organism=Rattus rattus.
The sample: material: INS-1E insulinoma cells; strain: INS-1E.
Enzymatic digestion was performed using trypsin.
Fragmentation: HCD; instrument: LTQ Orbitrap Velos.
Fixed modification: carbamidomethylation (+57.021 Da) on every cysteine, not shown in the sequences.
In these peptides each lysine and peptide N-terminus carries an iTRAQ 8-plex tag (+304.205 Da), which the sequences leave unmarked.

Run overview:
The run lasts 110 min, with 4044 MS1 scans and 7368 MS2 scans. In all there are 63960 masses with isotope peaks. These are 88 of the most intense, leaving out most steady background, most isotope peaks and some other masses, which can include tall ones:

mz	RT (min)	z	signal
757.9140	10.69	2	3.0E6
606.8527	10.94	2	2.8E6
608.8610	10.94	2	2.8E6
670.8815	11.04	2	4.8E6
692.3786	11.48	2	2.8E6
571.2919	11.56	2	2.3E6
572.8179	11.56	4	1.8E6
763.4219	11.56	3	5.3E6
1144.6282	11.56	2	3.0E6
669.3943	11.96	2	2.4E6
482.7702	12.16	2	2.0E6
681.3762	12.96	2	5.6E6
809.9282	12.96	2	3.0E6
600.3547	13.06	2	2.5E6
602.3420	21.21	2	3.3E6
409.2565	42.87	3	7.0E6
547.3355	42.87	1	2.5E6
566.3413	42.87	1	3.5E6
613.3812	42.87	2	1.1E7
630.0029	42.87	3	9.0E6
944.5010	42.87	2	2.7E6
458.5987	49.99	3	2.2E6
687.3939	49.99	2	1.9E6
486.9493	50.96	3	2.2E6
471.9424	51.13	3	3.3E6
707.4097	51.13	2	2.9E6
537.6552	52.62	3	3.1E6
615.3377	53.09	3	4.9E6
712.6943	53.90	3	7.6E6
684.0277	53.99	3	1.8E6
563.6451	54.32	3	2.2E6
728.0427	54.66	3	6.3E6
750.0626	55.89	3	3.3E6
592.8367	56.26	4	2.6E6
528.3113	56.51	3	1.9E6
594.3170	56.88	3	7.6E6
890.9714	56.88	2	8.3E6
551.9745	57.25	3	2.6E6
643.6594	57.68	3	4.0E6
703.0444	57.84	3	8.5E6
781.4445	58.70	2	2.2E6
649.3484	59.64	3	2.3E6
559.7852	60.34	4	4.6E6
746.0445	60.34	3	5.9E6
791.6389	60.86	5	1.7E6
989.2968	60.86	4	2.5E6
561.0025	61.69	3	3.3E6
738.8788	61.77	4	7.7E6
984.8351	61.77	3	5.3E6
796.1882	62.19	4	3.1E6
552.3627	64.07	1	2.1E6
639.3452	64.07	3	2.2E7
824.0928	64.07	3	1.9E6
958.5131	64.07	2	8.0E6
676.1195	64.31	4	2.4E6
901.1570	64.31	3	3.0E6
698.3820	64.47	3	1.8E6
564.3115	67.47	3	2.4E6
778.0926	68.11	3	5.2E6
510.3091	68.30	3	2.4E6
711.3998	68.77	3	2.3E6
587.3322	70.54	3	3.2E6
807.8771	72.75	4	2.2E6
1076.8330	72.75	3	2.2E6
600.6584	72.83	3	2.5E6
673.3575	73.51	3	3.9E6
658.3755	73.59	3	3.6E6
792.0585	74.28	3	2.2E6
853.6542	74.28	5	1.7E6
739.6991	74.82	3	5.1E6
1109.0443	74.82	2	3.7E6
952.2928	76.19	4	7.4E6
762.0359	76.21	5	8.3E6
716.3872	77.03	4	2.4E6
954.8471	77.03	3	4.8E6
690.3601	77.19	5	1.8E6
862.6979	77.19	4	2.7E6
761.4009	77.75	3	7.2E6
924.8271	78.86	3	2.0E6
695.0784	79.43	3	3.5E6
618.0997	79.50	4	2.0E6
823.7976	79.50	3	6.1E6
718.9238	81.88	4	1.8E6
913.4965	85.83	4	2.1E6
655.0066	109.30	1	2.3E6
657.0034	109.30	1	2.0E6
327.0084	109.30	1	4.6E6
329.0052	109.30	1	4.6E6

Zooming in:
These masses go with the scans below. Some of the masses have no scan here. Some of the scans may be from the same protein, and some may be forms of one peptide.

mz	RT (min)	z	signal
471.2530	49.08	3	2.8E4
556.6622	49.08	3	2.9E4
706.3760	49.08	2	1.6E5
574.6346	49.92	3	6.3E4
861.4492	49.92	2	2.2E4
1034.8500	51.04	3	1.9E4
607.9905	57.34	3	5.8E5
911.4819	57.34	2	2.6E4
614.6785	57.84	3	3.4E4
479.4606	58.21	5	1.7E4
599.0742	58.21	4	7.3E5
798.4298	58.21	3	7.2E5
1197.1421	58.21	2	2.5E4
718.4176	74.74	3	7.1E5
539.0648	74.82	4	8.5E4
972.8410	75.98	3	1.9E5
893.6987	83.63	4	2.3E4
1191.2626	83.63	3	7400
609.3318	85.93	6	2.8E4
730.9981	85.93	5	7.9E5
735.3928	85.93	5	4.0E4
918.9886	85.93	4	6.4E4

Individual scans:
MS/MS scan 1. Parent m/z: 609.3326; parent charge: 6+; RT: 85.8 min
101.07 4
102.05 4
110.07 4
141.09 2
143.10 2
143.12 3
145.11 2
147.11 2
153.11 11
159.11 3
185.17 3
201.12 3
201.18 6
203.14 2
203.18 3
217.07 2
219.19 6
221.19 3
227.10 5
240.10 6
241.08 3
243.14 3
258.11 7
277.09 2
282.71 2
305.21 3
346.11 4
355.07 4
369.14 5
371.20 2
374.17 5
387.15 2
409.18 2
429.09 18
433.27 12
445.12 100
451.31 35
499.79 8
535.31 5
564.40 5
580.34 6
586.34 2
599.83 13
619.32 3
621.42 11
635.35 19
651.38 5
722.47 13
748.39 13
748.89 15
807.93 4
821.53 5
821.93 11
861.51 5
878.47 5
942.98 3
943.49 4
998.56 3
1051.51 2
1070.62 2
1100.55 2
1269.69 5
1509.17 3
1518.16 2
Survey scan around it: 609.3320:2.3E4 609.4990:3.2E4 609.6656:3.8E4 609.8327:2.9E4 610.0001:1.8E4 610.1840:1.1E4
Ions assigned: y1 +K (451.31); y2 +I (564.40); y2(2+) (282.71); y3 +G (621.42); y4 +T (722.47); y5 +V (821.53); b1 +Q (433.27); b2 +F (580.34); b3 +A (651.38); b5 +PI (861.51); b6 +H (998.56); b6(2+) (499.79); b7(2+) +A (535.31); b8(2+) +E (599.83); b9 +A (1269.69); b9(2+) (635.35); b11(2+) +PE (748.39); b12(2+) +F (821.93); b13(2+) +I (878.47); b14(2+) +E (942.98); b16-NH3(2+) (1051.51); b17-H2O(2+) (1100.55); int(VT) (201.12); int(PE) (227.10); int(EQ-H2O) (240.10); int(IE) (243.14); int(EQ) (258.11); int(EM[Oxidation]) (277.09); int(EQE-H2O) (369.14); int(QEI) (371.20); int(PEF) (374.17); int(EQE) (387.15); int(HAEA) (409.18); int(PIHAEA) (619.32); Imm-Q (101.07); Imm-E (102.05); Imm-H (110.07); tag ion (305.21); b11(2+) 13C (748.89); b14(2+) 13C (943.49)
Candidates:
1. QFAPIHAEAPEFIEM[Oxidation]SVEQEILVTGIK (high)
Protein: ATP synthase F(1) complex catalytic subunit beta, mitochondrial (Atp5f1b, P10719, Rattus norvegicus)

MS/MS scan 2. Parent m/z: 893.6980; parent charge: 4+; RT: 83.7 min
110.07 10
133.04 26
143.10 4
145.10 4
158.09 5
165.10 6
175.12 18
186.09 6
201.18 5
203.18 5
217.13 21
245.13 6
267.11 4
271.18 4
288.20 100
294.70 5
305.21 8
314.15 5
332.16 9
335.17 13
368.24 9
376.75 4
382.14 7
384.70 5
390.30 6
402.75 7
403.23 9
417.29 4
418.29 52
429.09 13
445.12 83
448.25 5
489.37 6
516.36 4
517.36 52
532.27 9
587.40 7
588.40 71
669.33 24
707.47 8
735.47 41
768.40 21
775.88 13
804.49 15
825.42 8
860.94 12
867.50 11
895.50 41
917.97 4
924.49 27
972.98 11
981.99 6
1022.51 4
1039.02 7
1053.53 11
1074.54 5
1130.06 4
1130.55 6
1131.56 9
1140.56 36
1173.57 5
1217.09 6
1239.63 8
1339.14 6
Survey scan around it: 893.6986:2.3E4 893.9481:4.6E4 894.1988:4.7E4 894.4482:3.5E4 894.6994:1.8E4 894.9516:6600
Ions assigned: y1 +R (175.12); y2 +L (288.20); y3 +D (403.23); y4 +E (532.27); y5 +H (669.33); y5(2+) (335.17); y6 +V (768.40); y6(2+) (384.70); y8 +GV (924.49); y9 +E (1053.53); y10 +S (1140.56); y11 +V (1239.63); y18(2+) (972.98); y19(2+) +V (1022.51); y21(2+) +SQ (1130.06); y22(2+) +S (1173.57); y23(2+) +S (1217.09); y25(2+) +PF (1339.14); b1 +L (418.29); b2 +V (517.36); b3 +A (588.40); b4 +F (735.47); b5 +C (895.50); y1-NH3 (158.09); y2-NH3 (271.18); a1 (390.30); a2 (489.37); a4 (707.47); a5 (867.50); int(NA) (186.09); int(PF-CO) (217.13); int(PF) (245.13); int(HE) (267.11); int(PFS-H2O) (314.15); int(PFS) (332.16); int(HED) (382.14); Imm-H (110.07); Imm-C(cam) (133.04); tag ion (305.21); y21(2+) 13C (1130.55)
Candidates:
1. LVAFCPFSSSQVALENANAVSEGVVHEDLR with a sodium ion in place of a proton (+21.982 Da); the site is not settled (fairly high)
Protein: Nucleolar protein 56 (Nop56, F7FCF9, Rattus norvegicus)

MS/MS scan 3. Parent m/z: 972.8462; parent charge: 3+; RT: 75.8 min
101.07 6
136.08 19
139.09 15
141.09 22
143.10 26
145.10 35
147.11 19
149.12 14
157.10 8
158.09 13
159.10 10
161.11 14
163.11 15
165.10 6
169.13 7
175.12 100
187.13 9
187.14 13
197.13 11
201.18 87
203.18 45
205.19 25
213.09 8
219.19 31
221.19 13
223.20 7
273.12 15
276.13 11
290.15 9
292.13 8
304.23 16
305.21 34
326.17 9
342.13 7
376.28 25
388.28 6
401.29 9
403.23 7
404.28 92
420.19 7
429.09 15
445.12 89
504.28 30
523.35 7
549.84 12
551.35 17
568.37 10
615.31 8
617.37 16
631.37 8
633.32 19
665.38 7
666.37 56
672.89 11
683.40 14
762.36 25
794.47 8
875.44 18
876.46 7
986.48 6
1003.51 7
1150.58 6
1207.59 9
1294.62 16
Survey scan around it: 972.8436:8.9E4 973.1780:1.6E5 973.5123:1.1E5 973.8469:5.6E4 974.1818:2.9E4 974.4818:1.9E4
Ions assigned: y1 +R (175.12); y2 +D (290.15); y3 +I (403.23); y4 +T (504.28); y5 +E (633.32); y6 +E (762.36); y7 +I (875.44); y8 +Q (1003.51); y9 +F (1150.58); y10 +G (1207.59); y11 +S (1294.62); b1 +V (404.28); b2 +F (551.35); b3 +D (666.37); b4(2+) +K (549.84); b5(2+) +Y (631.37); y1-NH3 (158.09); y2-NH3 (273.12); y5-H2O (615.31); y8-NH3 (986.48); a1 (376.28); a2 (523.35); int(FQ) (276.13); int(SGF) (292.13); int(SGFQ) (420.19); Imm-Q (101.07); Imm-Y (136.08); tag ion (305.21); y7 13C (876.46)
Candidates:
1. VFDKYM[Oxidation]TISGFQIEETIDR (high)
Protein: Annexin A5 (Anxa5, P14668, Rattus norvegicus)

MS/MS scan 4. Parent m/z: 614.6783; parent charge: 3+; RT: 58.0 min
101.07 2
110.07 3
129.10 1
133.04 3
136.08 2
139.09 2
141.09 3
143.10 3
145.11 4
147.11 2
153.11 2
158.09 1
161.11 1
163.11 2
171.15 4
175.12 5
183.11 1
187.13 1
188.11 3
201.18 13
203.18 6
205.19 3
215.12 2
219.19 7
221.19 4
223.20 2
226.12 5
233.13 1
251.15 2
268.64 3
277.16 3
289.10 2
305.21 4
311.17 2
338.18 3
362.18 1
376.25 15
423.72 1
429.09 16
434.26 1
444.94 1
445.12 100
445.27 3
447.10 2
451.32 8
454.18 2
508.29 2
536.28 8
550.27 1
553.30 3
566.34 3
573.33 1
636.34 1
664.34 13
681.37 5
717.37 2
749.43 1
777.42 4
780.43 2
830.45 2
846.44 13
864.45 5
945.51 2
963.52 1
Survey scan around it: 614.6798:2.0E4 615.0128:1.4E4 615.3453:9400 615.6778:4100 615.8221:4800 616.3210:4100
Ions assigned: y1 +K (451.32); y2 +D (566.34); y3 +D (681.37); y4 +V (780.43); b1 +A (376.25); b2 +C (536.28); b3 +Q (664.34); b4 +L (777.42); b5 +S (864.45); b6 +V (963.52); b5-H2O (846.44); b6-H2O (945.51); a2 (508.29); a3 (636.34); a4 (749.43); Imm-Q (101.07); Imm-C(cam) (133.04); tag ion (305.21)
Candidates:
1. ACQLSVVVDDK (high)
Protein: DNA (cytosine-5)-methyltransferase 1 (Dnmt1, Q9Z330, Rattus norvegicus)

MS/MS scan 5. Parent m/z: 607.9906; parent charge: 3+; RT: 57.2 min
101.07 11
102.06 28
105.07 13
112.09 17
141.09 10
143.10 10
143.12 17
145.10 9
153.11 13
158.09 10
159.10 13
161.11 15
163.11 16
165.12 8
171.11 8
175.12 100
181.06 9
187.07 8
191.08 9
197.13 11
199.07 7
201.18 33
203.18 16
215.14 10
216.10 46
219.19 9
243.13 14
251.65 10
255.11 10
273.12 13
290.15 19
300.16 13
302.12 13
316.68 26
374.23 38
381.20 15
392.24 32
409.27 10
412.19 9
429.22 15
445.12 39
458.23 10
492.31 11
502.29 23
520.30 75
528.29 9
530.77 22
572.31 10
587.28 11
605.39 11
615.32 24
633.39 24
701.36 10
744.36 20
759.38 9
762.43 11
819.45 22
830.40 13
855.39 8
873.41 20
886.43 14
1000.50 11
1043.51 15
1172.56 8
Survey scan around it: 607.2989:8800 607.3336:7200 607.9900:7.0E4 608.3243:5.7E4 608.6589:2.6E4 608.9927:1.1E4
Ions assigned: y1 +R (175.12); y2 +D (290.15); y5(2+) +SVR (316.68); y6(2+) +E (381.20); y9(2+) +GLE (530.77); b1 +S (392.24); b2 +Q (520.30); b3 +L (633.39); b4 +E (762.43); b5 +G (819.45); y1-NH3 (158.09); y2-NH3 (273.12); y3-NH3 (429.22); y4-NH3 (528.29); y5-NH3 (615.32); y6-NH3 (744.36); y7-NH3 (873.41); y9-NH3 (1043.51); y10-NH3 (1172.56); b2-H2O (502.29); a2 (492.31); a3 (605.39); int(GL-CO) (143.12); int(GL) (171.11); int(EG) (187.07); int(LE-CO) (215.14); int(LE) (243.13); int(LEG) (300.16); int(SVRD) (458.23); Imm-Q (101.07); Imm-E (102.06); Imm-R-NH3 (112.09)
Candidates:
1. SQLEGLEESVRDR (high)
Protein: Plexin-B2 (Plxnb2, A6K7K6, Rattus norvegicus)

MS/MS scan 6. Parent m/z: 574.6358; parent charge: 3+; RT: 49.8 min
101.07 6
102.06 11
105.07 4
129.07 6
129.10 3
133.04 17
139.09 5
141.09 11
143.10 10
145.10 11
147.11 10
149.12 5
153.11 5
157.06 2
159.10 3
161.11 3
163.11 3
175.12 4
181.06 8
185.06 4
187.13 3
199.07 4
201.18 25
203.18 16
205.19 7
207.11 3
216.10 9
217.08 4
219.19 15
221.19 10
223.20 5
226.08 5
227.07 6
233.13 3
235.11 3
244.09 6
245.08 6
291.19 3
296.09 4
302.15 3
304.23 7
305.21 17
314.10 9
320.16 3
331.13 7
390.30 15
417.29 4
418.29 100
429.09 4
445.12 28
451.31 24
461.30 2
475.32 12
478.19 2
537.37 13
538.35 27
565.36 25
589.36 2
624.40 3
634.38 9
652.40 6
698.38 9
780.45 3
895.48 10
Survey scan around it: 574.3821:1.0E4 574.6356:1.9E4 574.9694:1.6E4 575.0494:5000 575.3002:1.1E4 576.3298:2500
Ions assigned: y1 +K (451.31); y2 +S (538.35); y3 +C (698.38); b1 +L (418.29); b2 +F (565.36); b3 +S (652.40); b4 +Q (780.45); b5 +D (895.48); b3-H2O (634.38); a1 (390.30); a2 (537.37); a3 (624.40); int(SQD) (331.13); int(FSQD) (478.19); Imm-Q (101.07); Imm-E (102.06); Imm-C(cam) (133.04); tag ion (305.21)
Candidates:
1. LFSQDECSK (high)
Protein: RNA demethylase ALKBH5 (Alkbh5, D3ZKD3, Rattus norvegicus)

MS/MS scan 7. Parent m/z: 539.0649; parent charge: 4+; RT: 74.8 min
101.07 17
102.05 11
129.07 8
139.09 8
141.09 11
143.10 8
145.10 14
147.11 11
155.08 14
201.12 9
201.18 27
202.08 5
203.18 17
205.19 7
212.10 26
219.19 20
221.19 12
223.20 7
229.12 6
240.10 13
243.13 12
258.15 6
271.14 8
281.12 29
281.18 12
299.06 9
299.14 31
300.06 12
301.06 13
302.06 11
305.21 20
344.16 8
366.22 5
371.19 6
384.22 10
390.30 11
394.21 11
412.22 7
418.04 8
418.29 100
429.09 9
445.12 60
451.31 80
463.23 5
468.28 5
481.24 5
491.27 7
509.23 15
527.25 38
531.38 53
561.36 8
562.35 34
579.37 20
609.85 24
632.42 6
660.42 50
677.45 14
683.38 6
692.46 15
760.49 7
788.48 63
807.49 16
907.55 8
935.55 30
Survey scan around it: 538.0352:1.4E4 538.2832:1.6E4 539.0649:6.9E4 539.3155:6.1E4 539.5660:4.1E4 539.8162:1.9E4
Ions assigned: y1 +K (451.31); y2 +Q (579.37); y3 +L (692.46); y4 +D (807.49); y9(2+) (609.85); y10(2+) +F (683.38); b1 +I (418.29); b2 +L (531.38); b3 +E (660.42); b4 +Q (788.48); b5 +F (935.55); y2-H2O (561.36); y2-NH3 (562.35); a1 (390.30); a3 (632.42); a4 (760.49); a5 (907.55); int(PG) (155.08); int(SI) (201.12); int(GGS) (202.08); int(PGG) (212.10); int(ID) (229.12); int(LE) (243.13); int(GSI) (258.15); int(PGGS) (299.14); int(LEQ) (371.19); int(PGGSI) (412.22); int(PGGSID) (527.25); Imm-Q (101.07); Imm-E (102.05); tag ion (305.21)
Candidates:
1. ILEQFPGGSIDLQK (high)
Protein: Ethylmalonyl-CoA decarboxylase (Echdc1, Q6AYG5, Rattus norvegicus)

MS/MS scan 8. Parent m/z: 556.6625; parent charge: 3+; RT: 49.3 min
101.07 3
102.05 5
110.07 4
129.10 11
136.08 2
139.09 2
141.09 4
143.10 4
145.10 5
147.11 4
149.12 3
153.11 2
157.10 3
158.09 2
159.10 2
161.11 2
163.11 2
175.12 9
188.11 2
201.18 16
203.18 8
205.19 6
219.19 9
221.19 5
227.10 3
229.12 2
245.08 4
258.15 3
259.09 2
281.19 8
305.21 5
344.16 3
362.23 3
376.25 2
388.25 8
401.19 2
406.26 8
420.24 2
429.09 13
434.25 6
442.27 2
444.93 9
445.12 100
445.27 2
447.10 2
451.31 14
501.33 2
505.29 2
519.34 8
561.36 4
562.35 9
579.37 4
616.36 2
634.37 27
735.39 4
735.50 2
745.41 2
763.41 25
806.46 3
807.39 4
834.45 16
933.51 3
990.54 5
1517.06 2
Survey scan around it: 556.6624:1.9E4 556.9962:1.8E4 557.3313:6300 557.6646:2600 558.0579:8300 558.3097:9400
Ions assigned: y1 +K (451.31); y2 +Q (579.37); b1 +T (406.26); b2 +L (519.34); b3 +D (634.37); b4 +E (763.41); b5 +A (834.45); b6 +V (933.51); b7 +G (990.54); y2-H2O (561.36); y2-NH3 (562.35); b2-H2O (501.33); b3-H2O (616.36); a5 (806.46); Imm-Q (101.07); Imm-E (102.05); tag ion (305.21)
Candidates:
1. TLDEAVGVQK (high)
Protein: Ribosomal protein S6 kinase related (Bltp2, F1LSX1, Rattus norvegicus)

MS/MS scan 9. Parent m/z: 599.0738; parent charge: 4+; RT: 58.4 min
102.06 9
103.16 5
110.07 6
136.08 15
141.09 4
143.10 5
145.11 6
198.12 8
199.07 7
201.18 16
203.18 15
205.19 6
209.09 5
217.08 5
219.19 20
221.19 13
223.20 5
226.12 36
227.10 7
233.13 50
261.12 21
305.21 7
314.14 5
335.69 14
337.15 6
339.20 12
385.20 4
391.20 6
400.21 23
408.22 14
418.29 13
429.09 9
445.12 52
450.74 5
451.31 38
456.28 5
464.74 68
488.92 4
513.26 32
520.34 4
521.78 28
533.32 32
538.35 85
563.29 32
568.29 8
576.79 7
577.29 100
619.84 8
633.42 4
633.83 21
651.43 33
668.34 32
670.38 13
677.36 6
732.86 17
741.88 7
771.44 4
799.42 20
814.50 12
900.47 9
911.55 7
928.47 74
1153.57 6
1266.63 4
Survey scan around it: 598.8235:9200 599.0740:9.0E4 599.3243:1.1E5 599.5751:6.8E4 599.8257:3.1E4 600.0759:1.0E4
Ions assigned: y1 +K (451.31); y2 +S (538.35); y3 +L (651.43); y4 +Y (814.50); y5 +P (911.55); y5(2+) (456.28); b1 +L (418.29); b2 +D (533.32); b3 +H (670.38); b3(2+) (335.69); b4 +E (799.42); b4(2+) (400.21); b5 +E (928.47); b5(2+) (464.74); b6(2+) +P (513.26); b7 +Q (1153.57); b7(2+) (577.29); b8(2+) +L (633.83); b9(2+) +S (677.36); b10(2+) +E (741.88); y2-H2O (520.34); y3-H2O (633.42); b7-H2O(2+) (568.29); b9-H2O(2+) (668.34); b10-H2O(2+) (732.86); a4 (771.44); a5 (900.47); int(PQ-CO) (198.12); int(SE-H2O) (199.07); int(EP-H2O) (209.09); int(SE) (217.08); int(PQ) (226.12); int(EP) (227.10); int(PY-CO) (233.13); int(PY) (261.12); int(SEP) (314.14); int(PQL) (339.20); Imm-E (102.06); Imm-H (110.07); Imm-Y (136.08); tag ion (305.21)
Candidates:
1. LDHEEPQLSEPYLSK (high)
Protein: Ganglioside-induced differentiation-associated protein 1-like 1 (Gdap1l1, B4F774, Rattus norvegicus)

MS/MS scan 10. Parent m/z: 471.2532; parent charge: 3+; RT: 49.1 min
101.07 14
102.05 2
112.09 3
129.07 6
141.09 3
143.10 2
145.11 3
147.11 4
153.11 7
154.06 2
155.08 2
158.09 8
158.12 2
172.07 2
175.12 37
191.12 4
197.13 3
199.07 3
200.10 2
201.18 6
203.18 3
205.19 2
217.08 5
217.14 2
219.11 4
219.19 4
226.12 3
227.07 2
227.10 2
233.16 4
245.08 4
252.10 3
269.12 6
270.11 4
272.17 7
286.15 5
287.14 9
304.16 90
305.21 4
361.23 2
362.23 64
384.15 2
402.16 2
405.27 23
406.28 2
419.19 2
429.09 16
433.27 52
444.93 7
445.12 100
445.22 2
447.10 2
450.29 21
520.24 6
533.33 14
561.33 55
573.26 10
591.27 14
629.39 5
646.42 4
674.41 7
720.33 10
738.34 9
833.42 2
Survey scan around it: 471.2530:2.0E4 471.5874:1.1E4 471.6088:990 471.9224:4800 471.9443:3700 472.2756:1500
Ions assigned: y1 +R (175.12); y2 +E (304.16); y3 +D (419.19); y4 +T (520.24); y5 +A (591.27); y6 +F (738.34); b1 +G (362.23); b2 +A (433.27); b3 +Q (561.33); b4 +L (674.41); y1-NH3 (158.09); y2-H2O (286.15); y2-NH3 (287.14); y3-NH3 (402.16); y5-H2O (573.26); y6-H2O (720.33); y7-H2O (833.42); a2 (405.27); a3 (533.33); a4 (646.42); int(FA-CO) (191.12); int(TD-H2O) (199.07); int(AQ) (200.10); int(TD) (217.08); int(FA) (219.11); int(DE-H2O) (227.07); int(DE) (245.08); Imm-Q (101.07); Imm-E (102.05); Imm-R-NH3 (112.09); tag ion (305.21); a2 13C (406.28)
Candidates:
1. GAQLFATDER (high)
Protein: tRNA N6-adenosine threonylcarbamoyltransferase (Osgep, Q9WVS2, Rattus norvegicus)

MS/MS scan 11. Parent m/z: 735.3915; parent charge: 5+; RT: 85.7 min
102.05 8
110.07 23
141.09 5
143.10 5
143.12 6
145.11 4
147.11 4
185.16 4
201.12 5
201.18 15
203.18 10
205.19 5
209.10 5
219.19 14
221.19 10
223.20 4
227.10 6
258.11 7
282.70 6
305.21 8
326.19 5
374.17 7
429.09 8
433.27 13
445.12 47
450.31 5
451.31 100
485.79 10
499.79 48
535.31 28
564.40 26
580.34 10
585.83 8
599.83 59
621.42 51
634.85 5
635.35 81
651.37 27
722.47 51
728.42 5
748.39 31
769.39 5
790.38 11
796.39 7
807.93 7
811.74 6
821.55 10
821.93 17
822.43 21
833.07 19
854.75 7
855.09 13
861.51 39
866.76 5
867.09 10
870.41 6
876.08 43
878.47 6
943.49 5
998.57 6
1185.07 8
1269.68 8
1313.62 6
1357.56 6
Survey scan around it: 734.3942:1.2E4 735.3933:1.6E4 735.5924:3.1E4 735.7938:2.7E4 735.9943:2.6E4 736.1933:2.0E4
Relative to scan 1, this peptide measures about 21.97 Da heavier. Recurring here: scan 1's b11(2+), b12(2+), b13(2+), y1, y2, y2(2+), y3 and y4.
Ions assigned: y1 +K (451.31); y2 +I (564.40); y2(2+) (282.70); y3 +G (621.42); y4 +T (722.47); b1 +Q (433.27); b2 +F (580.34); b3 +A (651.37); b5 +PI (861.51); b6 +H (998.57); b6(2+) (499.79); b7(2+) +A (535.31); b8(2+) +E (599.83); b9 +A (1269.68); b9(2+) (635.35); b11(2+) +PE (748.39); b12(2+) +F (821.93); b13(2+) +I (878.47); b18(2+) (1185.07); b20(2+) +QE (1313.62); int(VT) (201.12); int(HA) (209.10); int(PE) (227.10); int(EQ) (258.11); int(PEF) (374.17); Imm-E (102.05); Imm-H (110.07); tag ion (305.21); b12(2+) 13C (822.43)
Candidates:
1. QFAPIHAEAPEFIEM[Oxidation]SVEQEILVTGIK + a sodium ion in place of a proton (+21.982 Da) (site open) (fairly high)
Protein: ATP synthase F(1) complex catalytic subunit beta, mitochondrial (Atp5f1b, P10719, Rattus norvegicus)

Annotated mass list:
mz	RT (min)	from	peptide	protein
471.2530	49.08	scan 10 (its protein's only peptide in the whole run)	GAQLFATDER	Osgep (rests on one peptide)
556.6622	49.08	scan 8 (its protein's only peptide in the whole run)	TLDEAVGVQK	Bltp2 (rests on one peptide)
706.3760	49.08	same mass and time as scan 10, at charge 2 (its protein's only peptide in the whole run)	GAQLFATDER	Osgep (rests on one peptide)
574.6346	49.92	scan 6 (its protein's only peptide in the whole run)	LFSQDECSK	Alkbh5 (rests on one peptide)
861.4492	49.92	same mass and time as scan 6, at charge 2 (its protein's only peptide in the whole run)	LFSQDECSK	Alkbh5 (rests on one peptide)
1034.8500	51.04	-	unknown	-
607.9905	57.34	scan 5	SQLEGLEESVRDR	Plxnb2
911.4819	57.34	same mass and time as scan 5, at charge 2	SQLEGLEESVRDR	Plxnb2
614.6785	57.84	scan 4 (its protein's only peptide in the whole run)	ACQLSVVVDDK	Dnmt1 (rests on one peptide)
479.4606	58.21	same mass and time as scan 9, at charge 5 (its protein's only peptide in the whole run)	LDHEEPQLSEPYLSK	Gdap1l1 (rests on one peptide)
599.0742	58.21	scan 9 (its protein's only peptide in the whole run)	LDHEEPQLSEPYLSK	Gdap1l1 (rests on one peptide)
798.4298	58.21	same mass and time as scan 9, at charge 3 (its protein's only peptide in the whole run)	LDHEEPQLSEPYLSK	Gdap1l1 (rests on one peptide)
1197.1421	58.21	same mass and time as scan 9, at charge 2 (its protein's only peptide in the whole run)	LDHEEPQLSEPYLSK	Gdap1l1 (rests on one peptide)
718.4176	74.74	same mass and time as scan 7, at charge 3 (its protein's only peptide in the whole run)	ILEQFPGGSIDLQK	Echdc1 (rests on one peptide)
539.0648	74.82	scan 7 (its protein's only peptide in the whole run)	ILEQFPGGSIDLQK	Echdc1 (rests on one peptide)
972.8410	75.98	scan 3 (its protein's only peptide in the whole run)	VFDKYM[Oxidation]TISGFQIEETIDR	Anxa5 (rests on one peptide)
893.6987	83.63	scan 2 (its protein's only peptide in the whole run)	LVAFCPFSSSQVALENANAVSEGVVHEDLR, carrying a sodium ion in place of a proton (+21.982 Da) at an undetermined site	Nop56 (rests on one peptide)
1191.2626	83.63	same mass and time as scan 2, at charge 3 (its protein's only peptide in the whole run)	LVAFCPFSSSQVALENANAVSEGVVHEDLR with a sodium ion in place of a proton (+21.982 Da) (unlocalised)	Nop56 (rests on one peptide)
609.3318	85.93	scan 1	QFAPIHAEAPEFIEM[Oxidation]SVEQEILVTGIK	Atp5f1b
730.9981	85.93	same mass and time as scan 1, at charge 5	QFAPIHAEAPEFIEM[Oxidation]SVEQEILVTGIK	Atp5f1b
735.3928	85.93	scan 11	QFAPIHAEAPEFIEM[Oxidation]SVEQEILVTGIK with a sodium ion in place of a proton (+21.982 Da); the site is not settled	Atp5f1b
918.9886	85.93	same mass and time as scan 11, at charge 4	QFAPIHAEAPEFIEM[Oxidation]SVEQEILVTGIK + a sodium ion in place of a proton (+21.982 Da) (site open)	Atp5f1b